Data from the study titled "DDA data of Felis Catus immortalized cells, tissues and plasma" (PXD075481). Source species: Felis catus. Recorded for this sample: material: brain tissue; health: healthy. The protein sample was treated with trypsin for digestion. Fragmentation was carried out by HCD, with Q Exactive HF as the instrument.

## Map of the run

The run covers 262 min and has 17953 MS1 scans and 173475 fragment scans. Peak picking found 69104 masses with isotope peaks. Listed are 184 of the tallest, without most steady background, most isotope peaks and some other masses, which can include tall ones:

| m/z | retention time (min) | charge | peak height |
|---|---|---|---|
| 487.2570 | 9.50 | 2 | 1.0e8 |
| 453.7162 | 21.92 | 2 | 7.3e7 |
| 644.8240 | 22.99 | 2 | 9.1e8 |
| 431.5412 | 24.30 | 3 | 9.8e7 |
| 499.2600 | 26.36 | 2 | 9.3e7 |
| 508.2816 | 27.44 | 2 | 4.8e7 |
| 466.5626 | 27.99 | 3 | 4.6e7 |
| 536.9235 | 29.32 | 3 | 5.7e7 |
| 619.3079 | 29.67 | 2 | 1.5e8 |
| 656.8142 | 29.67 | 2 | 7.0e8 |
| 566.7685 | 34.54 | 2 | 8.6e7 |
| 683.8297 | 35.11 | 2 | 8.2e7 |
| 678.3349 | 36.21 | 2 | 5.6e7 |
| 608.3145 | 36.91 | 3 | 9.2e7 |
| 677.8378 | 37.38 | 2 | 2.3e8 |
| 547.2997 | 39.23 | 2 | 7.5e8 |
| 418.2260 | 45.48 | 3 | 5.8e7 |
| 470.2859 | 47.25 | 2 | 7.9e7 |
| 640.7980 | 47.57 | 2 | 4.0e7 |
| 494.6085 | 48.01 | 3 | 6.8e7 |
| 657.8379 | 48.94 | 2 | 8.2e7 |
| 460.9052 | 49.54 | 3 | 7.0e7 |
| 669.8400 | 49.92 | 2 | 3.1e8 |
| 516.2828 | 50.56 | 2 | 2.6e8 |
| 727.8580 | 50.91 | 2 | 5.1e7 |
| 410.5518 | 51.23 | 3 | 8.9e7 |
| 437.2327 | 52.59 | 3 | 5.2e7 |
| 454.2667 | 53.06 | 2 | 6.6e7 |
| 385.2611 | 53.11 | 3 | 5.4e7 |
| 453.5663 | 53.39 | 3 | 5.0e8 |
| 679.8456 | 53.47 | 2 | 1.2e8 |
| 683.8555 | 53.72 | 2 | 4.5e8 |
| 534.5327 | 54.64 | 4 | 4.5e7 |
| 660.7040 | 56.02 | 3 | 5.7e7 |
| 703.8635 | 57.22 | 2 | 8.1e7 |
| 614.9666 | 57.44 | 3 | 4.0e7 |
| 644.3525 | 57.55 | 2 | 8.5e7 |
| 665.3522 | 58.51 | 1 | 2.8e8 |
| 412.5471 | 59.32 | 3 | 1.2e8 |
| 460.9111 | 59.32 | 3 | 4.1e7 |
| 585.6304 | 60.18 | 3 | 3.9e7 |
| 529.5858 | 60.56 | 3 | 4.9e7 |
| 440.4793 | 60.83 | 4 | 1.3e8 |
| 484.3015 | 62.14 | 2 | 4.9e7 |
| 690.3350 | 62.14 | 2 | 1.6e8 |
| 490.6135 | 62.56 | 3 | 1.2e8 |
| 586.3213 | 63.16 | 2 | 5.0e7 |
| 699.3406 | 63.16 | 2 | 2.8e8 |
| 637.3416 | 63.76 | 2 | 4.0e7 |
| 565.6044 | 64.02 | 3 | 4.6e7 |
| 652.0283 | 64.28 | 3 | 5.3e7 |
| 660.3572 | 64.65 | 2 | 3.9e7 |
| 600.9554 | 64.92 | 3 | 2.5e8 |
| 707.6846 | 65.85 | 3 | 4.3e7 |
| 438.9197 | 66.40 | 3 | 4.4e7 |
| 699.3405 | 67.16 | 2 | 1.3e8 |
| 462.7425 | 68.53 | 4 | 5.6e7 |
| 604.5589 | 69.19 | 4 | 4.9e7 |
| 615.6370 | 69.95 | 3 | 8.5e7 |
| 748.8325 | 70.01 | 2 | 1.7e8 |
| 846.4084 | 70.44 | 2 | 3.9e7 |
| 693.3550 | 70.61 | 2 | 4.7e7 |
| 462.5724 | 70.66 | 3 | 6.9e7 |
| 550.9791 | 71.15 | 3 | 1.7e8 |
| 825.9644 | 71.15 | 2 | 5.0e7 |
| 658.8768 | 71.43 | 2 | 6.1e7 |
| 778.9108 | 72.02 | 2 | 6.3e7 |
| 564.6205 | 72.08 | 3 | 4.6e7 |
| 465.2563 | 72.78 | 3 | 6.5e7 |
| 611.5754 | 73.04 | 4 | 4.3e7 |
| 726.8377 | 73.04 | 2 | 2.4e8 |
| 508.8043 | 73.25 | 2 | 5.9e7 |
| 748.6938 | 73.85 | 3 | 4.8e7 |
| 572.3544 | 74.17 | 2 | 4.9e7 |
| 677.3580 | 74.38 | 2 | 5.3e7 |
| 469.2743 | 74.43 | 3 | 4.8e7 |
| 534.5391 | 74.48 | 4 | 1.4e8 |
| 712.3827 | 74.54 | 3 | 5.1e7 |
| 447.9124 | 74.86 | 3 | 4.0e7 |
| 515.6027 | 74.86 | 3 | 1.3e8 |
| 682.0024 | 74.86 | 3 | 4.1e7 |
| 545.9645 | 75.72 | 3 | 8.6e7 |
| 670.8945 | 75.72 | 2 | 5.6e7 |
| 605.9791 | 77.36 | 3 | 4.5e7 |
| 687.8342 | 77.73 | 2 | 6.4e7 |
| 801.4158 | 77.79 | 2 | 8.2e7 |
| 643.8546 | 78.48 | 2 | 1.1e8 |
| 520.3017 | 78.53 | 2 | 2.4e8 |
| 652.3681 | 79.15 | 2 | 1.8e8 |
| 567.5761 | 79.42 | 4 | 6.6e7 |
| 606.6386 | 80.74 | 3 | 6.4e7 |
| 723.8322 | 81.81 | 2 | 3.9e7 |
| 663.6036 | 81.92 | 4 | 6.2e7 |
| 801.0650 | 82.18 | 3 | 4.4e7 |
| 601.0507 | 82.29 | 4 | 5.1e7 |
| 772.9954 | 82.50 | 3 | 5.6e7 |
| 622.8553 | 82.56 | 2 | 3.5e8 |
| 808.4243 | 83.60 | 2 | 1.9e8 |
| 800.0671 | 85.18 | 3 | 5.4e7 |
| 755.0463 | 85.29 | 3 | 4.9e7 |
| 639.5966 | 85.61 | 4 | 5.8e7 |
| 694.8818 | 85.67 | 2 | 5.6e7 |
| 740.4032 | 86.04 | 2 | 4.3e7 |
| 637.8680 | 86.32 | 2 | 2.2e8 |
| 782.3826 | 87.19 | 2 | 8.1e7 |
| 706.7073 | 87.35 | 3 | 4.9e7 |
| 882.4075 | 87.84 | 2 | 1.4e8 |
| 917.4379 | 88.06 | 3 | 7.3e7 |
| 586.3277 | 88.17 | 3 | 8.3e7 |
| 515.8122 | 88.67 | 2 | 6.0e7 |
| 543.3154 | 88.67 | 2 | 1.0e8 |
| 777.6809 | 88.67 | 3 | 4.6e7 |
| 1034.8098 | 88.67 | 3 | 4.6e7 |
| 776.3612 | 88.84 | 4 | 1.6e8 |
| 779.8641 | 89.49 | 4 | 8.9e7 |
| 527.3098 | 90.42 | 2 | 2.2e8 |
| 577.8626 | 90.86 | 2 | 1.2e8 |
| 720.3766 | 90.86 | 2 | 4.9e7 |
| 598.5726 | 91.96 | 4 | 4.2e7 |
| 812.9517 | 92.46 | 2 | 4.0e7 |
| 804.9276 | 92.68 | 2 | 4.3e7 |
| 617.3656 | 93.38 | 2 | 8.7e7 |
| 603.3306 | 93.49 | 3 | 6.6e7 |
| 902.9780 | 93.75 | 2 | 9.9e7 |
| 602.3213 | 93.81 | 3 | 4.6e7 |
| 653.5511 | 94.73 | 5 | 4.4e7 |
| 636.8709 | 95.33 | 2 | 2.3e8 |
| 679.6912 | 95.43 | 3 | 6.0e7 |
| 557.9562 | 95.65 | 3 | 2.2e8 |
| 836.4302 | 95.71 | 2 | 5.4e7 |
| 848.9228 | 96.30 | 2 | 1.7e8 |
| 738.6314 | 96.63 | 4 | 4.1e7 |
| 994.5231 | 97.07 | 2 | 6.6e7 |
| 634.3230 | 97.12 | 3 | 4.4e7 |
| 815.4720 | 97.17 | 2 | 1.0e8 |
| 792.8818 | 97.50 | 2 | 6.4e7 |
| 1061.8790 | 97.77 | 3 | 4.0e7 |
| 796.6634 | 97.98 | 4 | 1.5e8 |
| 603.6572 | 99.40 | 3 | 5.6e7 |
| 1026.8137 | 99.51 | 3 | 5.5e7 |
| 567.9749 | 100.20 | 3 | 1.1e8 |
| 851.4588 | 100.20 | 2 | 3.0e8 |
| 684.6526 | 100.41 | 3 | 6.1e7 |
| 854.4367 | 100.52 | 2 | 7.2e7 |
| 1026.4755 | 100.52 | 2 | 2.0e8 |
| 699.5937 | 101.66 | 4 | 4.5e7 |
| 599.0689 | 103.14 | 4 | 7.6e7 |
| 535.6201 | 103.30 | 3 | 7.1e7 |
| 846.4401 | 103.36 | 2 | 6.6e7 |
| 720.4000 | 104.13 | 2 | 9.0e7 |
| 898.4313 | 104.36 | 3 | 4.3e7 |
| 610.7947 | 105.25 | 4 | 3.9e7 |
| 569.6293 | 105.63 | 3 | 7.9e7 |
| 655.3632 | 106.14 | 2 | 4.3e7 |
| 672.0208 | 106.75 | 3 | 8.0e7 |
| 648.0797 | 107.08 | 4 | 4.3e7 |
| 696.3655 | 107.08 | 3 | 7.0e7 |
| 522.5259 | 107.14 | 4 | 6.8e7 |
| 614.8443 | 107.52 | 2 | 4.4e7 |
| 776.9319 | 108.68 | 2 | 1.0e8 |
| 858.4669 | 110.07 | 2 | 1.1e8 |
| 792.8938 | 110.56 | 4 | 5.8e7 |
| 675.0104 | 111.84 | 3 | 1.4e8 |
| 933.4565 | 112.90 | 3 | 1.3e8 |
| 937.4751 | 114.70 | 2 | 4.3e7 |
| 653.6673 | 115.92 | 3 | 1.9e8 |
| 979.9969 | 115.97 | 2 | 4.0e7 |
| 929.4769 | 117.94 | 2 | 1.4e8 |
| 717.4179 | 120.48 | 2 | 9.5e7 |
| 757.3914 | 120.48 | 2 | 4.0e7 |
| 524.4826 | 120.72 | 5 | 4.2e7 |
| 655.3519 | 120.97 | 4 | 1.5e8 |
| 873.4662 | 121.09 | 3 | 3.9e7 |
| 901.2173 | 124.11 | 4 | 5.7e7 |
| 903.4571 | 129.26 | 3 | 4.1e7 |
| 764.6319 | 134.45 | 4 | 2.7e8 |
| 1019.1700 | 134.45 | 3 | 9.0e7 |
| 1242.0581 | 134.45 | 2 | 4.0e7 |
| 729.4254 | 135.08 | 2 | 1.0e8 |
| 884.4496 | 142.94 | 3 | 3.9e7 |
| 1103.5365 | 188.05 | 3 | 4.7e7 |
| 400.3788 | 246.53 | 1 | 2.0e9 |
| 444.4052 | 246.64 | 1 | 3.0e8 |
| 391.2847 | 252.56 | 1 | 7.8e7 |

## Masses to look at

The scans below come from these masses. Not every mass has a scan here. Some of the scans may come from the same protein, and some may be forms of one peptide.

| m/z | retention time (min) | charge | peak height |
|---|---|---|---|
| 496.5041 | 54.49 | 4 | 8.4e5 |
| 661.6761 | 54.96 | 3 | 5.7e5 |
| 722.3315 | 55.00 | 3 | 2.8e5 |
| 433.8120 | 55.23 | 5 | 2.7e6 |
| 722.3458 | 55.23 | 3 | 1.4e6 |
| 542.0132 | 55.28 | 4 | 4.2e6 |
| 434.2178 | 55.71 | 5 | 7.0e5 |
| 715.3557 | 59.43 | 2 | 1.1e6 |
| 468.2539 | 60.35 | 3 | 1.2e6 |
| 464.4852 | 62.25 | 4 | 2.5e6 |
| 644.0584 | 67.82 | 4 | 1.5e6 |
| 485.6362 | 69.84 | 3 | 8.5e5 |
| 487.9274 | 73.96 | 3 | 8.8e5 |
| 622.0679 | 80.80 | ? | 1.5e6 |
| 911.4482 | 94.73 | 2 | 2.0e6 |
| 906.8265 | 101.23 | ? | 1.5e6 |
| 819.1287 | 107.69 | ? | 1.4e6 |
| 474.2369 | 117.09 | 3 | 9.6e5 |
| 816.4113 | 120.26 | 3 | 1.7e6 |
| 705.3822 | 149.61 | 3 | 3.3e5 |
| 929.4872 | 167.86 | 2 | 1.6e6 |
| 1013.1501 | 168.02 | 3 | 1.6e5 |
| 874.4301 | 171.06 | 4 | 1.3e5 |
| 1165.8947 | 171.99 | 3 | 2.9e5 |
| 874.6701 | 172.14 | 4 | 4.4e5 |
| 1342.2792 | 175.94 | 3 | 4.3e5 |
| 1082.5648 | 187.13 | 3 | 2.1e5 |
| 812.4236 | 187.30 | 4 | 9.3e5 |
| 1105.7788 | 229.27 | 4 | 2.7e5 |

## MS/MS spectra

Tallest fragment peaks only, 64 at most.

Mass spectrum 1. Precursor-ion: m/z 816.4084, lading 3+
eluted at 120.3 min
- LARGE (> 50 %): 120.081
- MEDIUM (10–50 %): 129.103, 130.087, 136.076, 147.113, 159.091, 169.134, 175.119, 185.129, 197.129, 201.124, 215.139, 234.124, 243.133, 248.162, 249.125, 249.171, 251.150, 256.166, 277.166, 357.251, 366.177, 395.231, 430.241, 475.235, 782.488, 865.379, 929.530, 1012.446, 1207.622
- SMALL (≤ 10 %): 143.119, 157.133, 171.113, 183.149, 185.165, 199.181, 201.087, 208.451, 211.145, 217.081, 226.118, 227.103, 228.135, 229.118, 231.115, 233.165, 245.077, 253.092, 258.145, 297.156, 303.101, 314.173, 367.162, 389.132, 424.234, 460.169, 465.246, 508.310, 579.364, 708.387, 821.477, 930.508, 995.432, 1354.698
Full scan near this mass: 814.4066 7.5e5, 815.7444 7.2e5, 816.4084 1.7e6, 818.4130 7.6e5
Annotation:
| m/z | ion |
|---|---|
| 120.081 | immonium F |
| 129.103 | y1-18 |
| 130.087 | y1-17 |
| 147.113 | y1 |
| 248.162 | y2 |
| 251.150 | b2 |
| 314.173 | internal-LEA |
| 366.177 | b3 |
| 395.231 | y3 |
| 465.246 | b4 |
| 508.310 | y4 |
| 708.387 | y6 |
| 821.477 | y7 |
| 865.379 | b8 |
| 1012.446 | b9 |
| 1207.622 | y10 |
Top hit: LHDVNNDGFLDEQELEALFTK [99%]

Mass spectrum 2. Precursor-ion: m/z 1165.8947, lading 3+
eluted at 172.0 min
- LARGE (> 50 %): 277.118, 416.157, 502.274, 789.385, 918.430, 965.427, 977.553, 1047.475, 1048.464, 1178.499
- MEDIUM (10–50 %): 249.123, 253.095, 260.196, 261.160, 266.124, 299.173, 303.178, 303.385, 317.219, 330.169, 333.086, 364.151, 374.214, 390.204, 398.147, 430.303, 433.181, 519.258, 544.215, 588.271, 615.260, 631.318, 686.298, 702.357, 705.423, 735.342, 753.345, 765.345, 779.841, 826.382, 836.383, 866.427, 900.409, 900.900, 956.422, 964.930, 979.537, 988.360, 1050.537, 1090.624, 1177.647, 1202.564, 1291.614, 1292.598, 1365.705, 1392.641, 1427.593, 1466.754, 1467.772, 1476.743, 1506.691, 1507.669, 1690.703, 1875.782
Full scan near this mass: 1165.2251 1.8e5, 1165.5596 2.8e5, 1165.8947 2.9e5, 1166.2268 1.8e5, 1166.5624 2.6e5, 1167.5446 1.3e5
Annotation:
| m/z | ion |
|---|---|
| 260.196 | y2 |
| 299.173 | internal-QLG |
| 317.219 | y3 |
| 398.147 | b3-18 |
| 416.157 | b3 |
| 430.303 | y4 |
| 544.215 | b4 |
| 615.260 | b5 |
| 705.423 | y6 |
| 779.841 | b12^2+ |
| 836.383 | b13^2+ |
| 900.900 | b14^2+ |
| 956.422 | b15-18^2+ |
| 965.427 | b15^2+ |
| 977.553 | y9 |
| 988.360 | b8 |
| 1090.624 | y10 |
| 1177.647 | y11 |
| 1365.705 | y13 |
| 1466.754 | y14 |
Top hit: YDHQAEEDLRN[Deamidated]WIEEVTGMSIGTNFQLGLK via the M+1 peak [80%] / YDHQAEEDLRNWIEEVTGMSIGTNFQLGLK via the M+2 peak [10%]
A deamidated peptide is hard to tell from a heavier isotope of the unmodified one.

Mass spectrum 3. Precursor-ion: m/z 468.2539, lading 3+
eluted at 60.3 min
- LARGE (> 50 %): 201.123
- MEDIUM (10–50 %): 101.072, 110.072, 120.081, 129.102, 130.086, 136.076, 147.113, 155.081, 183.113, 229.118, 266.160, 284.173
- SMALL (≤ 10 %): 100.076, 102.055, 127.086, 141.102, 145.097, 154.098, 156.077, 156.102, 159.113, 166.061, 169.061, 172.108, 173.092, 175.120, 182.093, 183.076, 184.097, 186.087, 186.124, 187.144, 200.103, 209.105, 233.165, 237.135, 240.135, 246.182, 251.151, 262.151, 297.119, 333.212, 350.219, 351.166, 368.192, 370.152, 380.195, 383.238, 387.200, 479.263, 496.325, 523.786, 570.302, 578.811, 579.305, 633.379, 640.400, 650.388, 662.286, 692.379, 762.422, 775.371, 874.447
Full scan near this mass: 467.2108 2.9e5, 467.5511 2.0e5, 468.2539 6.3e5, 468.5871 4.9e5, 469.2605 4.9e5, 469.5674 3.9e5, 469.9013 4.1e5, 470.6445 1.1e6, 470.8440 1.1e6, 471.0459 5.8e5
Annotation:
| m/z | ion |
|---|---|
| 101.072 | immonium Q |
| 102.055 | immonium E |
| 110.072 | immonium H |
| 129.102 | y1-18 |
| 130.086 | y1-17 |
| 147.113 | y1 |
| 172.108 | internal-QA-28 |
| 186.087 | internal-AN |
| 200.103 | internal-QA |
| 201.123 | a2 |
| 229.118 | b2 |
| 237.135 | internal-VH |
| 251.151 | internal-HL |
| 266.160 | y2-18 |
| 284.173 | y2 |
| 350.219 | internal-HLV |
| 383.238 | y3 |
| 479.263 | y8-18^2+ |
| 496.325 | y4 |
| 523.786 | y9^2+ |
| 578.811 | y10-18^2+ |
| 579.305 | y10-17^2+ |
| 633.379 | y5 |
| 762.422 | y6 |
Top hit: DLQANVEHLVHK [99%]

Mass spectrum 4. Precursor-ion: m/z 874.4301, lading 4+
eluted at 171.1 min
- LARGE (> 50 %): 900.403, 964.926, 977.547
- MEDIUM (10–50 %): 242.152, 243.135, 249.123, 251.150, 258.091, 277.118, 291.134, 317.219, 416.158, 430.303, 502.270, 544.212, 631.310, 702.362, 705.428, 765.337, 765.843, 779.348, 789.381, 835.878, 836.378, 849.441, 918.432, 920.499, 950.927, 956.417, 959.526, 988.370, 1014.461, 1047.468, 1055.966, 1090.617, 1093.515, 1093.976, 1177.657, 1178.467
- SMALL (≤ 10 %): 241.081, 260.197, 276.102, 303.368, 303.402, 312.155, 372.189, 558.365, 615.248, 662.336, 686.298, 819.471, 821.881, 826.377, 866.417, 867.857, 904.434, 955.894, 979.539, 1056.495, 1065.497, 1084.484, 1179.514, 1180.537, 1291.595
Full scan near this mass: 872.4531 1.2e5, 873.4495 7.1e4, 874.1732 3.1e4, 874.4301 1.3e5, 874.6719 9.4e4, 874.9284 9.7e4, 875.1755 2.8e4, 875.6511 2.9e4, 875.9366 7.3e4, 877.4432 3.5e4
Annotation:
| m/z | ion |
|---|---|
| 242.152 | internal-QL |
| 243.135 | internal-IE |
| 258.091 | internal-GMS-18 |
| 260.197 | y2 |
| 276.102 | internal-GMS |
| 317.219 | y3 |
| 416.158 | b3 |
| 430.303 | y4 |
| 544.212 | b4 |
| 558.365 | y5 |
| 615.248 | b5 |
| 686.298 | b11^2+ |
| 705.428 | y6 |
| 779.348 | b12^2+ |
| 819.471 | y7 |
| 835.878 | b13^2+ |
| 836.378 | b13^2+ isotope |
| 900.403 | b14^2+ |
| 956.417 | b15-17^2+ |
| 959.526 | y9-18 |
| 964.926 | b15^2+ |
| 977.547 | y9 |
| 988.370 | b8 |
| 1014.461 | b16^2+ |
| 1055.966 | b17-18^2+ |
| 1084.484 | b18-18^2+ |
| 1090.617 | y10 |
| 1177.657 | y11 |
Top hit: YDHQAEEDLRNWIEEVTGMSIGTNFQLGLK via the M+1 peak [99%]

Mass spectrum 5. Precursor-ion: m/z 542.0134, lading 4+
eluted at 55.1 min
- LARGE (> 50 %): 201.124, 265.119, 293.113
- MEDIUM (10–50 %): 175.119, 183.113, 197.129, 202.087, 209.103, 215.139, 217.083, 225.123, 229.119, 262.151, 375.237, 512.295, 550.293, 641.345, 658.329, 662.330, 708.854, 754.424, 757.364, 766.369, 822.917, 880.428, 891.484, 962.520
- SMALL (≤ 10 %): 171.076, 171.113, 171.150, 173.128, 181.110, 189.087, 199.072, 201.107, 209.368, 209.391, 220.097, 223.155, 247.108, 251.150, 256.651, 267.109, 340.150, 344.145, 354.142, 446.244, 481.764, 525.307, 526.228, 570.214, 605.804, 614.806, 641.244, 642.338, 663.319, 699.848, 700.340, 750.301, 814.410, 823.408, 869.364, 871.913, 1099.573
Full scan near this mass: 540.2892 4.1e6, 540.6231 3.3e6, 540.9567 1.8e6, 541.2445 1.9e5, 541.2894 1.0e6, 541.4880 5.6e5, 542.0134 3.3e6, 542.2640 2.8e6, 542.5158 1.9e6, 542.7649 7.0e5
Annotation:
| m/z | ion |
|---|---|
| 171.076 | internal-TS-18 |
| 173.128 | internal-IS-28 |
| 175.119 | y1 |
| 181.110 | internal-HA-28 |
| 183.113 | internal-IS-18 |
| 189.087 | internal-TS |
| 199.072 | internal-DT-18 |
| 201.124 | internal-IS |
| 209.103 | internal-HA |
| 217.083 | internal-DT |
| 223.155 | internal-HL-28 |
| 229.119 | internal-ID |
| 251.150 | internal-HL |
| 256.651 | y4^2+ |
| 262.151 | y2 |
| 265.119 | a2 |
| 267.109 | internal-EH |
| 293.113 | b2 |
| 344.145 | internal-DLD |
| 354.142 | internal-SEH |
| 375.237 | y3 |
| 446.244 | y7^2+ |
| 481.764 | y8^2+ |
| 512.295 | y4 |
| 550.293 | y9^2+ |
| 605.804 | y10-18^2+ |
| 614.806 | y10^2+ |
| 641.345 | y5 |
| 658.329 | y11^2+ |
| 699.848 | y12-18^2+ |
| 700.340 | y12-17^2+ |
| 708.854 | y12^2+ |
| 754.424 | y6 |
| 757.364 | y13-18^2+ |
| 766.369 | y13^2+ |
| 822.917 | y14^2+ |
| 871.913 | y15-17^2+ |
| 880.428 | y15^2+ |
| 891.484 | y7 |
| 962.520 | y8 |
| 1099.573 | y9 |
Top hit: YEIDLDTSEHAHLEHISR [99%]

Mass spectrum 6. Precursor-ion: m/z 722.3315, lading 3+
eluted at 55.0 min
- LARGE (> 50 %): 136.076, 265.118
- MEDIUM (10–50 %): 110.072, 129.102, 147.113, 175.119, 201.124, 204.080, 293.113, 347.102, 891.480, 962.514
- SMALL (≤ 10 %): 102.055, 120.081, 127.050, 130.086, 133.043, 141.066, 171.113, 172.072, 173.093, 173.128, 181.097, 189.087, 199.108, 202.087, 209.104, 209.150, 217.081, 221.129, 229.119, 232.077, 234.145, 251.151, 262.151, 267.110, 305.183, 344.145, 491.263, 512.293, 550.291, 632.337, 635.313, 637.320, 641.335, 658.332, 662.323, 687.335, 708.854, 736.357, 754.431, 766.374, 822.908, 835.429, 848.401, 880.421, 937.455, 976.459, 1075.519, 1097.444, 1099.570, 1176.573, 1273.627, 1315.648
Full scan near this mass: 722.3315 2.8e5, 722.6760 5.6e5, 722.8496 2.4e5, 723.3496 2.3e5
Same neutral mass as scan 5, at another charge and at about the same time. Recurring here: that scan's y8, y9, y9^2+, y11^2+, y12^2+, y13^2+, y14^2+ and y15^2+.
Annotation:
| m/z | ion |
|---|---|
| 102.055 | immonium E |
| 110.072 | immonium H |
| 136.076 | immonium Y |
| 173.128 | internal-IS-28 |
| 175.119 | y1 |
| 189.087 | internal-TS |
| 201.124 | internal-IS |
| 209.104 | internal-HA |
| 217.081 | internal-DT |
| 229.119 | internal-ID |
| 251.151 | internal-HL |
| 262.151 | y2 |
| 265.118 | a2 |
| 267.110 | internal-EH |
| 293.113 | b2 |
| 344.145 | internal-DLD |
| 512.293 | y4 |
| 550.291 | y9^2+ |
| 641.335 | y5 |
| 658.332 | y11^2+ |
| 708.854 | y12^2+ |
| 766.374 | y13^2+ |
| 822.908 | y14^2+ |
| 880.421 | y15^2+ |
| 891.480 | y7 |
| 962.514 | y8 |
| 1099.570 | y9 |
| 1315.648 | y11 |
Top hit: YEIDLDTSEHAHLEHISR [90%]

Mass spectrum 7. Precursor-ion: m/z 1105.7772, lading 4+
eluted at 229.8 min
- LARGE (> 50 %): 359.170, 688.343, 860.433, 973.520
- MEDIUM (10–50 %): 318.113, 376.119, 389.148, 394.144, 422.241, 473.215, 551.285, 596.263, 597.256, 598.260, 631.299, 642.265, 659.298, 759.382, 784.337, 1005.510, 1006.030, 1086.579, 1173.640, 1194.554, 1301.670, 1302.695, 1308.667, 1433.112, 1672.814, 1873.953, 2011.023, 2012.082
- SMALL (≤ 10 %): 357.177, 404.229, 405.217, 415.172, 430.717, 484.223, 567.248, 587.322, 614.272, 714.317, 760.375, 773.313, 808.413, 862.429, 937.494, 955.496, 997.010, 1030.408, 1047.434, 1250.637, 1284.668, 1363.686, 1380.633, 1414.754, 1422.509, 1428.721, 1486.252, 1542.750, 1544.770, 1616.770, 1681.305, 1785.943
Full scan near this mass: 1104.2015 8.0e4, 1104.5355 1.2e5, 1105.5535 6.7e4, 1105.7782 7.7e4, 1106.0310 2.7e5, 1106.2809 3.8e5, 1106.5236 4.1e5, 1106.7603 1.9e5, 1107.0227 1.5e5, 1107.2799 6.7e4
Annotation:
| m/z | ion |
|---|---|
| 318.113 | internal-MEG |
| 357.177 | internal-DLQ |
| 359.170 | internal-PFN |
| 376.119 | internal-MED |
| 389.148 | internal-MEGA |
| 394.144 | internal-DMF |
| 404.229 | y3-18 |
| 405.217 | y3-17 |
| 415.172 | internal-NNW |
| 422.241 | y3 |
| 430.717 | y7^2+ |
| 473.215 | internal-PFNN |
| 484.223 | b5-17 |
| 551.285 | y4 |
| 587.322 | y10^2+ |
| 598.260 | b6-17 |
| 659.298 | internal-PFNNW |
| 688.343 | y5 |
| 759.382 | y6 |
| 784.337 | b7-17 |
| 860.433 | y7 |
| 955.496 | y8-18 |
| 973.520 | y8 |
| 997.010 | y17-17^2+ |
| 1005.510 | y17^2+ |
| 1086.579 | y9 |
| 1173.640 | y10 |
| 1250.637 | y21^2+ |
| 1284.668 | y11-17 |
| 1301.670 | y11 |
| 1363.686 | y23-17^2+ |
| 1414.754 | y12 |
| 1428.721 | y24^2+ |
| 1486.252 | y25^2+ |
| 1785.943 | y15 |
Top hit: AAPFNNWMEGAMEDLQDMFIVHSIEEIQSLITAHEQFK [90%]

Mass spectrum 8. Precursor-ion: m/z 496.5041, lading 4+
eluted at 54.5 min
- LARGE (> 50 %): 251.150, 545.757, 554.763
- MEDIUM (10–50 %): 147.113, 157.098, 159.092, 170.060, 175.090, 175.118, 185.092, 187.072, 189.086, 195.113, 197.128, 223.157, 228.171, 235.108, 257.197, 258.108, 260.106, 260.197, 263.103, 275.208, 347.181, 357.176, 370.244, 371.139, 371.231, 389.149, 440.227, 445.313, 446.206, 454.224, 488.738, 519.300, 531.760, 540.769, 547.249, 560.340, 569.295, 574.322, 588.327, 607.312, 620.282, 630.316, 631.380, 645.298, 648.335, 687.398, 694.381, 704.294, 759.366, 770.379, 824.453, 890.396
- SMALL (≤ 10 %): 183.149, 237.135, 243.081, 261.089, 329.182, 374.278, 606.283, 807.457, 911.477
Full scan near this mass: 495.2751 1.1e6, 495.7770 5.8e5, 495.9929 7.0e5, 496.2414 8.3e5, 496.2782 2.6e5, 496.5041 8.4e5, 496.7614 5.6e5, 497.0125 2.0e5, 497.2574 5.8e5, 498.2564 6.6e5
Annotation:
| m/z | ion |
|---|---|
| 147.113 | y1 |
| 187.072 | internal-AD |
| 228.171 | internal-VK |
| 251.150 | b2 |
| 257.197 | y2-18 |
| 258.108 | internal-ADA |
| 275.208 | y2 |
| 347.181 | b3-18 |
| 357.176 | internal-NLE |
| 374.278 | y3 |
| 445.313 | y4 |
| 446.206 | internal-SNMI |
| 454.224 | b7^2+ |
| 488.738 | b8-18^2+ |
| 545.757 | b9-18^2+ |
| 554.763 | b9^2+ |
| 560.340 | y5 |
| 620.282 | b10^2+ |
| 631.380 | y6 |
| 770.379 | b6 |
Top hit: HLNLEYHSNMIADAVKK [99%]

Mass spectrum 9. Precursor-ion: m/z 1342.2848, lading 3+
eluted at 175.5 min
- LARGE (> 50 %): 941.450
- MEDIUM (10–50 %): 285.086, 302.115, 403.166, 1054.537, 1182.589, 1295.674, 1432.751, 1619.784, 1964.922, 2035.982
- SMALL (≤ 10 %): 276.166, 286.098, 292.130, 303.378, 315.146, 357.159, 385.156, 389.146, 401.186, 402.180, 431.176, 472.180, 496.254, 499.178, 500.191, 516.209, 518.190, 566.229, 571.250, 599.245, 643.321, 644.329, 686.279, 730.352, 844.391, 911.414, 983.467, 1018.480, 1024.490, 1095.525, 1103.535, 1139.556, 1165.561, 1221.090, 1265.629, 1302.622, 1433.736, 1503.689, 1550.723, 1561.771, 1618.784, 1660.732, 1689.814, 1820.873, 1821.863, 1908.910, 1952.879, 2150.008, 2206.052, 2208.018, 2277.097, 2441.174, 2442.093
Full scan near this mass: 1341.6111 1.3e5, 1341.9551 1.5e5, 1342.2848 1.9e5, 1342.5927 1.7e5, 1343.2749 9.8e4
Annotation:
| m/z | ion |
|---|---|
| 276.166 | y2 |
| 292.130 | internal-YAG |
| 302.115 | b2 |
| 315.146 | internal-WQ |
| 385.156 | internal-C[Carbamidomethyl]LE-18 |
| 389.146 | internal-MAGE |
| 401.186 | b3 |
| 402.180 | internal-SWQ |
| 403.166 | internal-C[Carbamidomethyl]LE |
| 431.176 | internal-DVDT |
| 496.254 | y4 |
| 516.209 | b4 |
| 566.229 | internal-C[Carbamidomethyl]LEY |
| 599.245 | b5-18 |
| 643.321 | y5 |
| 644.329 | y5 isotope |
| 686.279 | b6-18 |
| 730.352 | y6 |
| 844.391 | y8 |
| 941.450 | y9 |
| 1018.480 | y20^2+ |
| 1054.537 | y10 |
| 1103.535 | y22^2+ |
| 1165.561 | y11-17 |
| 1182.589 | y11 |
| 1295.674 | y12 |
| 1432.751 | y13 |
| 1561.771 | y14 |
| 1618.784 | y15 |
| 1619.784 | y15 isotope |
| 1689.814 | y16 |
| 1820.873 | y17 |
| 1821.863 | y17 isotope |
| 1964.922 | y19 |
| 2035.982 | y20 |
| 2206.052 | y22 |
| 2277.097 | y23 |
Top hit: WDVDTSWQC[Carbamidomethyl]LEYYAGLAGSMAGEHIQLPGGSFGYTR via the M+2 peak [95%]

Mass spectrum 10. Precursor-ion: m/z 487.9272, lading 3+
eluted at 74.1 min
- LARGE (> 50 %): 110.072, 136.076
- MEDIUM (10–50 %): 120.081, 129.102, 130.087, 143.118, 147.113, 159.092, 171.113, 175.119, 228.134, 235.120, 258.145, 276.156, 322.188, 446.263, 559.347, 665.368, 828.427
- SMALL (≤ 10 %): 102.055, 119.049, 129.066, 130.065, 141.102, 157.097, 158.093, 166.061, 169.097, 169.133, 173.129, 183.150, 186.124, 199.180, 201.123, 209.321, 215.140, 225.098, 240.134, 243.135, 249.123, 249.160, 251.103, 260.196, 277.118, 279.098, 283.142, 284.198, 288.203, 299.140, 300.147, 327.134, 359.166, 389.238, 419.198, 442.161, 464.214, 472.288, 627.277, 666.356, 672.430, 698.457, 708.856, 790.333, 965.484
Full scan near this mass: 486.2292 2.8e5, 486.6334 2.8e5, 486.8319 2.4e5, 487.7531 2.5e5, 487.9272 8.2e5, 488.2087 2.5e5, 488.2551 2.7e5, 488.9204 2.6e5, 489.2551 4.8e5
Annotation:
| m/z | ion |
|---|---|
| 102.055 | immonium E |
| 129.102 | y1-18 |
| 130.087 | y1-17 |
| 136.076 | immonium Y |
| 147.113 | y1 |
| 169.097 | b2-17 |
| 186.124 | b2 |
| 258.145 | y2-18 |
| 276.156 | y2 |
| 283.142 | b3-18 |
| 284.198 | internal-ILG |
| 389.238 | y3 |
| 442.161 | internal-DYY |
| 446.263 | y4 |
| 464.214 | b4 |
| 559.347 | y5 |
| 627.277 | b5 |
| 672.430 | y6 |
| 790.333 | b6 |
Top hit: GKDYYYILGIEK [99%]

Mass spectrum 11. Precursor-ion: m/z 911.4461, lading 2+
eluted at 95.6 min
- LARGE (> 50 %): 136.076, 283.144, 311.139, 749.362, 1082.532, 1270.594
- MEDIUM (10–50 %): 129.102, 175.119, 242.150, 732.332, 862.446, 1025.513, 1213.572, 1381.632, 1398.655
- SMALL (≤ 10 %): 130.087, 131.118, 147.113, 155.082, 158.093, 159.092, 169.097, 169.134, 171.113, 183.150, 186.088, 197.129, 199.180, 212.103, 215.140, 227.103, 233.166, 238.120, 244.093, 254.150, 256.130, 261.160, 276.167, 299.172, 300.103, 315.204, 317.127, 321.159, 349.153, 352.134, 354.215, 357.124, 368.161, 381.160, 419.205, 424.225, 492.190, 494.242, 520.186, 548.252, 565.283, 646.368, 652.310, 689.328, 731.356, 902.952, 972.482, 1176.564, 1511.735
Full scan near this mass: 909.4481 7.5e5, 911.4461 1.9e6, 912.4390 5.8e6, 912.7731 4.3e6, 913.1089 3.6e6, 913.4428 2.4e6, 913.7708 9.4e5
Annotation:
| m/z | ion |
|---|---|
| 136.076 | immonium Y |
| 158.093 | y1-17 |
| 175.119 | y1 |
| 186.088 | internal-QG |
| 233.166 | internal-FL-28 |
| 238.120 | internal-PSA-18 |
| 242.150 | internal-LQ |
| 256.130 | internal-PSA |
| 261.160 | internal-FL |
| 276.167 | y2 |
| 283.144 | a2 |
| 299.172 | internal-LQG |
| 311.139 | b2 |
| 317.127 | internal-QGM |
| 352.134 | internal-MGY |
| 424.225 | b3 |
| 494.242 | y4 |
| 548.252 | y5-17 |
| 652.310 | y6 |
| 731.356 | y7-18 |
| 732.332 | y7-17 |
| 749.362 | y7 |
| 862.446 | y8 |
| 1025.513 | y9 |
| 1082.532 | y10 |
| 1213.572 | y11 |
| 1270.594 | y12 |
| 1381.632 | y13-17 |
| 1398.655 | y13 |
| 1511.735 | y14 |
Top hit: YFLQGMGYIPSASMTR [99%]

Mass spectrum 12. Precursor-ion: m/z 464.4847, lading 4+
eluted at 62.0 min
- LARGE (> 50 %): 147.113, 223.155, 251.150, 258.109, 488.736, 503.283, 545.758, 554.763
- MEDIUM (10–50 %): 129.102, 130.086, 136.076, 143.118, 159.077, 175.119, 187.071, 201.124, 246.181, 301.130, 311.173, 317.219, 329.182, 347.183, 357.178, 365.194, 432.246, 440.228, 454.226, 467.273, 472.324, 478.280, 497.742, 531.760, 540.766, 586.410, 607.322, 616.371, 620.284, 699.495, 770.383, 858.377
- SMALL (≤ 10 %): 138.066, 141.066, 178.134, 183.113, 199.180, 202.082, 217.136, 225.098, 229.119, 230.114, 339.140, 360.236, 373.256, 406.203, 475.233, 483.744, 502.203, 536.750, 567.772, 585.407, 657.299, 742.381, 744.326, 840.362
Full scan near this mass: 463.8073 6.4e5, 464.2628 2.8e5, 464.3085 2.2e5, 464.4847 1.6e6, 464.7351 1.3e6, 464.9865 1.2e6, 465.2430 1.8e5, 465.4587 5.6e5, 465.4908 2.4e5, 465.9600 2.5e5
Relative to scan 8, the neutral mass is about 128.08 Da lighter. Shared peaks include that scan's b2, b6, b7^2+, b9^2+, b10^2+ and y1.
Annotation:
| m/z | ion |
|---|---|
| 129.102 | y1-18 |
| 130.086 | y1-17 |
| 136.076 | immonium Y |
| 147.113 | y1 |
| 159.077 | internal-AD-28 |
| 187.071 | internal-AD |
| 202.082 | internal-SN |
| 223.155 | a2 |
| 225.098 | internal-HS |
| 246.181 | y2 |
| 251.150 | b2 |
| 258.109 | internal-ADA |
| 301.130 | internal-YH |
| 317.219 | y3 |
| 339.140 | internal-HSN |
| 347.183 | b3-18 |
| 357.178 | internal-NLE |
| 365.194 | b3 |
| 432.246 | y4 |
| 454.226 | b7^2+ |
| 475.233 | b12^3+ |
| 478.280 | b4 |
| 488.736 | b8-18^2+ |
| 497.742 | b8^2+ |
| 502.203 | internal-YHSN |
| 503.283 | y5 |
| 545.758 | b9-18^2+ |
| 554.763 | b9^2+ |
| 607.322 | b5 |
| 616.371 | y6 |
| 620.284 | b10^2+ |
| 770.383 | b6 |
Top hit: HLNLEYHSNMIADAVK [99%]

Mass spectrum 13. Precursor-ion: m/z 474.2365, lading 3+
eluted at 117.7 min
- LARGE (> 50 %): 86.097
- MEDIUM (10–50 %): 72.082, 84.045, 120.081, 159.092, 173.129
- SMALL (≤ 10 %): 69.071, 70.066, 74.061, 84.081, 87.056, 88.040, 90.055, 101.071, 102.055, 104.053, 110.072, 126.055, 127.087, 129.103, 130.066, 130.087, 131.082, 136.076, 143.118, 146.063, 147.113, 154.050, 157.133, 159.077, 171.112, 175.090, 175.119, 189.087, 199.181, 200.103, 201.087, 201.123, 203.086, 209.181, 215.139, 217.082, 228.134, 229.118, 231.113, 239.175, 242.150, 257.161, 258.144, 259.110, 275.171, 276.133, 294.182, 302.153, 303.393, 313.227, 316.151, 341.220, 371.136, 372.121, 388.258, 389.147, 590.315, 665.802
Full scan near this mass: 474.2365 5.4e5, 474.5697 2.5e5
Annotation:
| m/z | ion |
|---|---|
| 74.061 | y1^2+ |
| 84.045 | immonium E-18 |
| 84.081 | immonium K-17 |
| 86.097 | immonium L/I |
| 88.040 | immonium D |
| 101.071 | immonium Q |
| 102.055 | immonium E |
| 129.103 | y1-18 |
| 130.087 | y1-17 |
| 147.113 | y1 |
| 159.092 | immonium W |
| 189.087 | a2 |
| 217.082 | b2 |
| 257.161 | y2-18 |
| 258.144 | y2-17 |
| 275.171 | y2 |
| 316.151 | internal-SDL |
| 371.136 | internal-WSD-18 |
| 388.258 | y3 |
| 389.147 | internal-WSD |
| 590.315 | y5 |
Top hit: SEWSDLLSDLQK [90%]

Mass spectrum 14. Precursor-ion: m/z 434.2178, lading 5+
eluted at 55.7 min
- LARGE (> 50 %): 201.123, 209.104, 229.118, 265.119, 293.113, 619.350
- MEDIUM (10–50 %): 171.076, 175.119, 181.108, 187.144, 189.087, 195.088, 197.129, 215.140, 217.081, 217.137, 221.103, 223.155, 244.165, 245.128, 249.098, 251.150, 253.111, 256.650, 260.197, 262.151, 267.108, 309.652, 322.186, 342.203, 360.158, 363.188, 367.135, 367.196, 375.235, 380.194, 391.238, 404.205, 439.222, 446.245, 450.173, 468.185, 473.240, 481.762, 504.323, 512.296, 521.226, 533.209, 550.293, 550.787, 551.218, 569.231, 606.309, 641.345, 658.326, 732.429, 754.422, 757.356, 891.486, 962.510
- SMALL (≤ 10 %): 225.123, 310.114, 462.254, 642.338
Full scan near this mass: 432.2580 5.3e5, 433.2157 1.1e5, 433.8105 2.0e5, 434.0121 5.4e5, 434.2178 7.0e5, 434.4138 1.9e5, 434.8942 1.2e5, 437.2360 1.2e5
Annotation:
| m/z | ion |
|---|---|
| 171.076 | internal-TS-18 |
| 175.119 | y1 |
| 181.108 | internal-HA-28 |
| 189.087 | internal-TS |
| 201.123 | internal-IS |
| 209.104 | internal-HA |
| 217.081 | internal-DT |
| 223.155 | internal-HL-28 |
| 229.118 | internal-ID |
| 245.128 | y2-17 |
| 249.098 | internal-EH-18 |
| 251.150 | internal-HL |
| 256.650 | y4^2+ |
| 262.151 | y2 |
| 265.119 | a2 |
| 267.108 | internal-EH |
| 293.113 | b2 |
| 322.186 | internal-AHL |
| 342.203 | internal-IDL |
| 367.196 | y9^3+ |
| 375.235 | y3 |
| 380.194 | internal-HLE |
| 439.222 | y11^3+ |
| 446.245 | y7^2+ |
| 481.762 | y8^2+ |
| 512.296 | y4 |
| 521.226 | b4 |
| 550.293 | y9^2+ |
| 641.345 | y5 |
| 658.326 | y11^2+ |
| 754.422 | y6 |
| 757.356 | y13-18^2+ |
| 891.486 | y7 |
| 962.510 | y8 |
Top hit: YEIDLDTSEHAHLEHISR via the M+2 peak [99%]

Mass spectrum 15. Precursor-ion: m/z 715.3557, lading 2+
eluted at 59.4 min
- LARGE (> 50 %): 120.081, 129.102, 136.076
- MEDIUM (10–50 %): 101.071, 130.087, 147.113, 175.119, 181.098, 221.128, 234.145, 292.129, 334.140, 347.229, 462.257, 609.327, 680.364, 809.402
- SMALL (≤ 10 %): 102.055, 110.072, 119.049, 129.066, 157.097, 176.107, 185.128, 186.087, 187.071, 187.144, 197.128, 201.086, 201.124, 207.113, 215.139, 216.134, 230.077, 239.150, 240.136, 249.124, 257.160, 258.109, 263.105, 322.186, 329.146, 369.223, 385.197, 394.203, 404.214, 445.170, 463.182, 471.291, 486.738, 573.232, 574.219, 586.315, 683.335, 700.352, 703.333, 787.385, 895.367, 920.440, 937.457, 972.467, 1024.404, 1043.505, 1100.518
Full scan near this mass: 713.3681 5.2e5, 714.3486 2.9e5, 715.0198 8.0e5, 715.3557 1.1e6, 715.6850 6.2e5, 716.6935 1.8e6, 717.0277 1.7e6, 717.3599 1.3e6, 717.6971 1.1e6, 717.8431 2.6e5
Annotation:
| m/z | ion |
|---|---|
| 101.071 | immonium Q |
| 102.055 | immonium E |
| 175.119 | y1 |
| 187.144 | a2 |
| 197.128 | b2-18 |
| 215.139 | b2 |
| 385.197 | y7-18^2+ |
| 394.203 | y7^2+ |
| 486.738 | y9^2+ |
| 787.385 | y7 |
| 972.467 | y9 |
Top hit: ITGWGQETLPDGR [60%] / another sequence or form [40%]
Probable co-eluting peptide: KQTIDNSQGAYQEAFDISK (3+, m/z 715.02): y1 147.113, y2 234.145, b2 257.160, y3 347.229, y4 462.257, b4 471.291, b5 586.315, y6 680.364, y7 809.402, y8 937.457, b10 1043.505, y9 1100.518

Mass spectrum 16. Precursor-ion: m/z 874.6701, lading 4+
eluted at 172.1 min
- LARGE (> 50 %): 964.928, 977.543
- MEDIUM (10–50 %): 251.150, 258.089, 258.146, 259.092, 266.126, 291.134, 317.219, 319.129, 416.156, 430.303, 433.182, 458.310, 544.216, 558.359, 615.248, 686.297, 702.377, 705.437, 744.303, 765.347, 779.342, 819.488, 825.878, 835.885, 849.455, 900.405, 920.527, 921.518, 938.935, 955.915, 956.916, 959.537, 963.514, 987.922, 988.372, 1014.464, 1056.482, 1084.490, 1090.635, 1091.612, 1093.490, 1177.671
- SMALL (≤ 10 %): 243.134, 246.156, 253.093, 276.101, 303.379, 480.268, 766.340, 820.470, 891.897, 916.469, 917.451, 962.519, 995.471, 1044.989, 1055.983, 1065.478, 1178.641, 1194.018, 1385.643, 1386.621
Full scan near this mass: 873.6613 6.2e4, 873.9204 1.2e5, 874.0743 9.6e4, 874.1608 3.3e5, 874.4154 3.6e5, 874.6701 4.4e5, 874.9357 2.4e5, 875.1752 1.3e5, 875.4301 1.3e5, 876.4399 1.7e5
Annotation:
| m/z | ion |
|---|---|
| 243.134 | internal-IE |
| 253.093 | internal-DH |
| 258.089 | internal-GMS-18 |
| 258.146 | internal-VTG |
| 259.092 | internal-EE |
| 266.126 | internal-HQ |
| 276.101 | internal-GMS |
| 317.219 | y3 |
| 416.156 | b3 |
| 430.303 | y4 |
| 480.268 | y9-18^2+ |
| 544.216 | b4 |
| 558.359 | y5 |
| 615.248 | b5 |
| 686.297 | b11^2+ |
| 705.437 | y6 |
| 744.303 | b6 |
| 779.342 | b12^2+ |
| 819.488 | y7 |
| 835.885 | b13^2+ |
| 891.897 | b14-17^2+ |
| 900.405 | b14^2+ |
| 917.451 | y24^3+ |
| 920.527 | y8 |
| 955.915 | b15-18^2+ |
| 959.537 | y9-18 |
| 964.928 | b15^2+ |
| 977.543 | y9 |
| 988.372 | b8 |
| 1014.464 | b16^2+ |
| 1055.983 | b17-18^2+ |
| 1056.482 | b17-17^2+ |
| 1084.490 | b18-18^2+ |
| 1090.635 | y10 |
| 1093.490 | b18^2+ |
| 1177.671 | y11 |
| 1194.018 | b20-17^2+ |
| 1386.621 | b24-17^2+ |
Top hit: YDHQAEEDLRNWIEEVTGMSIGTNFQLGLK via the M+2 peak [99%]

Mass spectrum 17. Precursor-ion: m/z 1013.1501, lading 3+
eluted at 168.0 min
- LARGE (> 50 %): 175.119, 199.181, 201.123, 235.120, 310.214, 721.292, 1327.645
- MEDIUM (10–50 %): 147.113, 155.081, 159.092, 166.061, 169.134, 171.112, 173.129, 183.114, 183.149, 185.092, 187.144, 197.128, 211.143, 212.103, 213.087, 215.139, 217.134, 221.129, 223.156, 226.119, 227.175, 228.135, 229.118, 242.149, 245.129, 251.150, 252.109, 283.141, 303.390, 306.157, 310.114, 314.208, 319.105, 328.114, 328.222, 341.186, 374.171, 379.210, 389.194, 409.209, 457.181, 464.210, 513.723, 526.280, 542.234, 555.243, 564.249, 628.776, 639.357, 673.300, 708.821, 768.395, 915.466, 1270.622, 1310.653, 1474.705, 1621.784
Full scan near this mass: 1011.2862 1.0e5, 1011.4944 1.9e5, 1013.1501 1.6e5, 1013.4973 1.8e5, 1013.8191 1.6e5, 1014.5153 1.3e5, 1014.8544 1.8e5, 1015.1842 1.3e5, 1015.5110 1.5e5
Annotation:
| m/z | ion |
|---|---|
| 175.119 | y1 |
| 306.157 | internal-PHA |
| 310.114 | internal-HGD |
| 374.171 | internal-PFE |
| 379.210 | y3 |
| 457.181 | internal-FHGD |
| 513.723 | b9^2+ |
| 526.280 | y4 |
| 555.243 | b10-18^2+ |
| 564.249 | b10^2+ |
| 628.776 | b11-18^2+ |
| 639.357 | y5 |
| 673.300 | b12^2+ |
| 708.821 | b13^2+ |
| 721.292 | b6 |
| 768.395 | y6 |
| 915.466 | y7 |
| 1270.622 | y11 |
| 1327.645 | y12 |
| 1474.705 | y13 |
| 1621.784 | y14 |
Top hit: YTFHGDPHATFAAFFGGSNPFEIFFGR [99%]

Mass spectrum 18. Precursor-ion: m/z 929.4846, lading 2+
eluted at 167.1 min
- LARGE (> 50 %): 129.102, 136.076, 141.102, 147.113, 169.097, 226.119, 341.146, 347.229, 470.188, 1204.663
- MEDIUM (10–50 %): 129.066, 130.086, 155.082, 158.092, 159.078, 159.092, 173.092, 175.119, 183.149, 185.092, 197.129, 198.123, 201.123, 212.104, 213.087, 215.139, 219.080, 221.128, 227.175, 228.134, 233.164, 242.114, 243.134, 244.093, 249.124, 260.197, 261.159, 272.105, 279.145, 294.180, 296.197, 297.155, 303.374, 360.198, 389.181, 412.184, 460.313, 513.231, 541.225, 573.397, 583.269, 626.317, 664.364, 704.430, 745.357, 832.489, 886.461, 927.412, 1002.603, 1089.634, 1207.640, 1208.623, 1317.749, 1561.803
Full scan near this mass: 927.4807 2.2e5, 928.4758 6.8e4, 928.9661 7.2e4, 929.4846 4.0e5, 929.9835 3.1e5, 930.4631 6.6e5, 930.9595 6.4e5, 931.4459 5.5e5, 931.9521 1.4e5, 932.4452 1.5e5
Annotation:
| m/z | ion |
|---|---|
| 129.102 | y1-18 |
| 130.086 | y1-17 |
| 141.102 | a2 |
| 147.113 | y1 |
| 169.097 | b2 |
| 260.197 | y2 |
| 279.145 | b3-18 |
| 297.155 | b3 |
| 341.146 | internal-PQD |
| 347.229 | y3 |
| 412.184 | b4 |
| 460.313 | y4 |
| 470.188 | internal-PQDE |
| 513.231 | a5 |
| 541.225 | b5 |
| 573.397 | y5 |
| 583.269 | internal-PQDEI |
| 704.430 | y6 |
| 832.489 | y7 |
| 927.412 | b9 |
| 1002.603 | y9 |
| 1089.634 | y10 |
| 1204.663 | y11 |
| 1317.749 | y12 |
| 1561.803 | y14 |
Top hit: APQDEIDSAVQMLLSLK [99%]

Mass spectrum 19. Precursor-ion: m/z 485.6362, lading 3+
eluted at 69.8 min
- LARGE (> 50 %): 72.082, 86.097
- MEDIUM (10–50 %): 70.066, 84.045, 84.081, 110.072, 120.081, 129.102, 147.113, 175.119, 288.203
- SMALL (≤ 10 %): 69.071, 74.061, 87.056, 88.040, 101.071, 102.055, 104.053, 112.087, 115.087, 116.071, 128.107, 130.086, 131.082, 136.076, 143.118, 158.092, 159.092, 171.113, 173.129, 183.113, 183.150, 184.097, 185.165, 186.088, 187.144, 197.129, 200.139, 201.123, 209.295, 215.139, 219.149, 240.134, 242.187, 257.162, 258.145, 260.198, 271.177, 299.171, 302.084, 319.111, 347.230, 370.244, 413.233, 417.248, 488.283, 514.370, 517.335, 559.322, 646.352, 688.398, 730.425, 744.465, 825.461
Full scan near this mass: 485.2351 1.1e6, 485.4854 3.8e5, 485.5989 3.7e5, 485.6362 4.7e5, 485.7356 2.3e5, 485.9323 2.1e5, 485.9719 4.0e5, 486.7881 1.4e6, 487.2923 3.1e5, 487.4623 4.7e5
Annotation:
| m/z | ion |
|---|---|
| 72.082 | immonium V |
| 74.061 | y1^2+ |
| 84.045 | immonium E-18 |
| 84.081 | immonium K-17 |
| 86.097 | immonium L/I |
| 101.071 | immonium Q |
| 102.055 | immonium E |
| 129.102 | y1-18 |
| 130.086 | y1-17 |
| 147.113 | y1 |
| 185.165 | a2 |
| 240.134 | internal-GIS-18 |
| 242.187 | y2-18 |
| 258.145 | internal-GIS |
| 260.198 | y2 |
| 347.230 | y3 |
| 370.244 | internal-LKQ |
| 517.335 | y5 |
| 744.465 | y8 |
Top hit: VLKQELGGLGISIK [90%]

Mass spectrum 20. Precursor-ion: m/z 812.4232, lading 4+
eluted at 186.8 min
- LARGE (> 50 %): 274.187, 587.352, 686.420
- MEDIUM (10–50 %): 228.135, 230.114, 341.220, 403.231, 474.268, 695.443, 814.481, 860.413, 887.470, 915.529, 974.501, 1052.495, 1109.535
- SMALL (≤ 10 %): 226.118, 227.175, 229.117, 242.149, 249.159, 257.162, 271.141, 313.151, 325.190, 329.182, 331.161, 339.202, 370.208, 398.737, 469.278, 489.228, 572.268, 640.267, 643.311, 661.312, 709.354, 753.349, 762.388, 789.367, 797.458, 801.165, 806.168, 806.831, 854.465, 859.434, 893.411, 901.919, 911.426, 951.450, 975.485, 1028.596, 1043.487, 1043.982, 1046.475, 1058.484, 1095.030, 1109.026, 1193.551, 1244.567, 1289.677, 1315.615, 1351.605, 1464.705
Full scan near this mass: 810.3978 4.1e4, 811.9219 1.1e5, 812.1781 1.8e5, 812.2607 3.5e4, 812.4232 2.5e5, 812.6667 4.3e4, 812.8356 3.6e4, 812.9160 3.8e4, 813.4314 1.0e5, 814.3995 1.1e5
Annotation:
| m/z | ion |
|---|---|
| 227.175 | internal-LL |
| 228.135 | internal-QV |
| 229.117 | internal-DL |
| 230.114 | internal-TQ |
| 257.162 | y2-17 |
| 271.141 | internal-AQA |
| 274.187 | y2 |
| 313.151 | b3-18 |
| 329.182 | internal-TQV |
| 331.161 | b3 |
| 398.737 | y7-18^2+ |
| 403.231 | y3 |
| 474.268 | y4 |
| 489.228 | b5 |
| 572.268 | b6-18 |
| 587.352 | y5 |
| 643.311 | b7-18 |
| 661.312 | b7 |
| 686.420 | y6 |
| 789.367 | b8 |
| 797.458 | y7-17 |
| 814.481 | y7 |
| 860.413 | b9 |
| 893.411 | b17-17^2+ |
| 901.919 | b17^2+ |
| 915.529 | y8 |
| 951.450 | b18^2+ |
| 1028.596 | y9 |
| 1043.487 | b20-18^2+ |
| 1043.982 | b20-17^2+ |
| 1046.475 | b10 |
| 1052.495 | b20^2+ |
| 1109.026 | b21^2+ |
| 1109.535 | b21^2+ isotope |
| 1193.551 | b11 |
| 1351.605 | b13 |
| 1464.705 | b14 |
Top hit: SKDSATAQAWFSAIHSNVSDLLTQVIAEVR via the M+2 peak [99%]

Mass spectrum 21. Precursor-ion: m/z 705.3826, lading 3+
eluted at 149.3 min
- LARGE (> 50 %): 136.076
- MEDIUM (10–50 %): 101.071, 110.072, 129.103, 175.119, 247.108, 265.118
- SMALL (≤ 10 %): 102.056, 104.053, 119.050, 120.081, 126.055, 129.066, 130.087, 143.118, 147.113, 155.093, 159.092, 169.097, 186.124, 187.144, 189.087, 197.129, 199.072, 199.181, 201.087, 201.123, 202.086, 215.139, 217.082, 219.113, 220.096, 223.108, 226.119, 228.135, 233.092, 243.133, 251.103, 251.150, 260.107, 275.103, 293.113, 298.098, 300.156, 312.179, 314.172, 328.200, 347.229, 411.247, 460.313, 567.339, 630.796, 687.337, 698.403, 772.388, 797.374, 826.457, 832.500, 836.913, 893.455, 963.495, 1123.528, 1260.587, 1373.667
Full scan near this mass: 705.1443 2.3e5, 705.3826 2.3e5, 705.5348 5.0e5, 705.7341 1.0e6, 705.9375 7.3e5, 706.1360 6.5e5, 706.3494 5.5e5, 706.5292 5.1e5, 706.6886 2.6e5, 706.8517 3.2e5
Relative to scan 18, this peptide measures about 256.17 Da heavier. The peaks in common include that scan's y1, y3, y4 and y7.
Annotation:
| m/z | ion |
|---|---|
| 101.071 | a2 |
| 102.056 | immonium E |
| 104.053 | immonium M |
| 129.066 | b2 |
| 129.103 | y1-18 |
| 130.087 | y1-17 |
| 147.113 | y1 |
| 328.200 | b4 |
| 347.229 | y3 |
| 460.313 | y4 |
| 797.374 | b8 |
| 832.500 | y7 |
Top hit: AGKAPQDEIDSAVQMLLSLK [90%]

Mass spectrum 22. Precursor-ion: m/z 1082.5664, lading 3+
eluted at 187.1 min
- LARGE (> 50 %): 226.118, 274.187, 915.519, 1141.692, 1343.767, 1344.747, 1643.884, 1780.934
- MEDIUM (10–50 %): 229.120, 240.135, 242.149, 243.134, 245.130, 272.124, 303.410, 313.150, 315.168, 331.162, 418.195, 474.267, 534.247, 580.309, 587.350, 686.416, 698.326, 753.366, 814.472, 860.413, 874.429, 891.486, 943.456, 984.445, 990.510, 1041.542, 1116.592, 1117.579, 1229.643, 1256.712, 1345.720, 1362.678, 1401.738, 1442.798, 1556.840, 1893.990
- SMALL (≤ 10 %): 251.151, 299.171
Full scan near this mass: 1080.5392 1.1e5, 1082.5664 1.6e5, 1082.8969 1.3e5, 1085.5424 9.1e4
Annotation:
| m/z | ion |
|---|---|
| 229.120 | y4-17^2+ |
| 251.151 | internal-IH |
| 274.187 | y2 |
| 313.150 | b3-18 |
| 331.162 | b3 |
| 418.195 | b4 |
| 474.267 | y4 |
| 587.350 | y5 |
| 686.416 | y6 |
| 814.472 | y7 |
| 860.413 | b9 |
| 915.519 | y8 |
| 1141.692 | y10 |
| 1256.712 | y11 |
| 1343.767 | y12 |
| 1442.798 | y13 |
| 1556.840 | y14 |
| 1643.884 | y15 |
| 1780.934 | y16 |
Top hit: SKDSATAQAWFSAIHSNVSDLLTQVIAEVR via the M+1 peak [99%]

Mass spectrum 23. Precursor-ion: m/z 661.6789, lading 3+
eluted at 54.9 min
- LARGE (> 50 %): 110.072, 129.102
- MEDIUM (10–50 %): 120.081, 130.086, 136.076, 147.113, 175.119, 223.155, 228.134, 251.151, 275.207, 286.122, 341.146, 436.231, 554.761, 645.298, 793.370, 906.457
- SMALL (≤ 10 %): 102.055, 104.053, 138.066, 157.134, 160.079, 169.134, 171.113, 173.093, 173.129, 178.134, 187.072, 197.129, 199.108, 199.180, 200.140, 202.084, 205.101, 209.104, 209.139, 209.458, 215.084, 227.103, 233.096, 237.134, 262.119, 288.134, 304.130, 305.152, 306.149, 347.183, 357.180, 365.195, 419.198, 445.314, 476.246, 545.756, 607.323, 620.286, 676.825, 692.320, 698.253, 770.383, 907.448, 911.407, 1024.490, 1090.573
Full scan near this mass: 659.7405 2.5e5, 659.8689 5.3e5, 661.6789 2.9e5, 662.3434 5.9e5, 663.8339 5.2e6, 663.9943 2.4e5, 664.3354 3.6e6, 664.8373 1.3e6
Same neutral mass as scan 8, in a different charge state and at about the same time. Shared peaks include scan 8's b2, b6, b9^2+, b10^2+, y1, y2 and y4.
Annotation:
| m/z | ion |
|---|---|
| 102.055 | immonium E |
| 104.053 | immonium M |
| 110.072 | immonium H |
| 129.102 | y1-18 |
| 130.086 | y1-17 |
| 136.076 | immonium Y |
| 147.113 | y1 |
| 223.155 | a2 |
| 251.151 | b2 |
| 275.207 | y2 |
| 347.183 | b3-18 |
| 357.180 | internal-NLE |
| 365.195 | b3 |
| 445.314 | y4 |
| 545.756 | b9-18^2+ |
| 554.761 | b9^2+ |
| 607.323 | b5 |
| 620.286 | b10^2+ |
| 676.825 | b11^2+ |
| 770.383 | b6 |
| 907.448 | b7 |
Top hit: HLNLEYHSNMIADAVKK [99%]
Probable co-eluting peptide: MTAILTTDVSDR (2+, m/z 661.84): y1 175.119, b2 233.096, y4 476.246, y6 692.320, y7 793.370, y8 906.457, y10 1090.573

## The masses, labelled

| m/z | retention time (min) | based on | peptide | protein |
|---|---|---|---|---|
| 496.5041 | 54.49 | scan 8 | HLNLEYHSNMIADAVKK | IDH3B |
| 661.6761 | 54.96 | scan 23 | HLNLEYHSNMIADAVKK | IDH3B |
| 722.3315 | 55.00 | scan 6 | YEIDLDTSEHAHLEHISR | PFKM |
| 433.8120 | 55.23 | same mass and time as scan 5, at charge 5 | YEIDLDTSEHAHLEHISR | PFKM |
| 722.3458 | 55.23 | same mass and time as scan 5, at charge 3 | YEIDLDTSEHAHLEHISR | PFKM |
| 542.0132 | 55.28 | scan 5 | YEIDLDTSEHAHLEHISR | PFKM |
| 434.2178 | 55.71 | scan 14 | YEIDLDTSEHAHLEHISR via the M+2 peak | PFKM |
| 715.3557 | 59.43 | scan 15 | ITGWGQETLPDGR (uncertain) | TINAGL1, if the peptide is right |
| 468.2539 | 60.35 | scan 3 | DLQANVEHLVHK | PFKM |
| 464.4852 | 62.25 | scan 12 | HLNLEYHSNMIADAVK | IDH3B |
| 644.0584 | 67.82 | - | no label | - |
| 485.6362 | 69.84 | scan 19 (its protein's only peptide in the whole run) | VLKQELGGLGISIK | SNTB1 (rests on one peptide) |
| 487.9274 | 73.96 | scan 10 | GKDYYYILGIEK | DNAJB4 |
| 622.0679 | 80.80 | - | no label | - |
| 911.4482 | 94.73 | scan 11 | YFLQGMGYIPSASMTR | NDRG3 |
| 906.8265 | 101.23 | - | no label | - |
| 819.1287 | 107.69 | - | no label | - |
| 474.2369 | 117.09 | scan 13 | SEWSDLLSDLQK | PFKM |
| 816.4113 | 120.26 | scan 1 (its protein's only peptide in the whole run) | LHDVNNDGFLDEQELEALFTK | NUCB2 (rests on one peptide) |
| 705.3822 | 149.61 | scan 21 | AGKAPQDEIDSAVQMLLSLK | WARS1 |
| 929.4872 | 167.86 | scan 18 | APQDEIDSAVQMLLSLK | WARS1 |
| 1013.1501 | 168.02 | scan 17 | YTFHGDPHATFAAFFGGSNPFEIFFGR | DNAJB4 |
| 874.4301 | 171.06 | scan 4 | YDHQAEEDLRNWIEEVTGMSIGTNFQLGLK via the M+1 peak | CNN3 |
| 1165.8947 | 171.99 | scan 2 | YDHQAEEDLRN[Deamidated]WIEEVTGMSIGTNFQLGLK via the M+1 peak (uncertain) | CNN3 |
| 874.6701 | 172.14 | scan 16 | YDHQAEEDLRNWIEEVTGMSIGTNFQLGLK via the M+2 peak | CNN3 |
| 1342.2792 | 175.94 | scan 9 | WDVDTSWQC[Carbamidomethyl]LEYYAGLAGSMAGEHIQLPGGSFGYTR via the M+2 peak | ALDH9A1 |
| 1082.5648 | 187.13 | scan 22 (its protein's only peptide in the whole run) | SKDSATAQAWFSAIHSNVSDLLTQVIAEVR via the M+1 peak | SNTB1 (rests on one peptide) |
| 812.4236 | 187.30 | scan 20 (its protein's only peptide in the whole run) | SKDSATAQAWFSAIHSNVSDLLTQVIAEVR via the M+2 peak | SNTB1 (rests on one peptide) |
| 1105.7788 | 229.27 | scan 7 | AAPFNNWMEGAMEDLQDMFIVHSIEEIQSLITAHEQFK | ACTN2 |

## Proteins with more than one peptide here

- Scans 3, 5, 6, 13 and 14: 3 peptides of ATP-dependent 6-phosphofructokinase (PFKM, A0ABI8AH60). These scans cover residues 207-218, 683-694 and 834-851 of its 859 residues.
- Scans 8, 12 and 23: 2 peptides of Isocitrate dehydrogenase [NAD] subunit, mitochondrial (IDH3B, A0ABI7Z059). These scans cover residues 335-351 of its 385 residues.
- Scans 10 and 17: 2 peptides of J domain-containing protein (DNAJB4, A0ABI7XK80). These scans cover residues 2-13 and 88-114 of its 337 residues.
- Scans 18 and 21: 2 peptides of Tryptophan--tRNA ligase, cytoplasmic (WARS1, A0ABI7XNA1). These scans cover residues 33-52 of its 476 residues.
- Scans 19, 20 and 22: 2 peptides of Syntrophin beta 1 (SNTB1, A0ABI7Y0W7). These scans cover residues 110-123 and 275-304 of its 533 residues.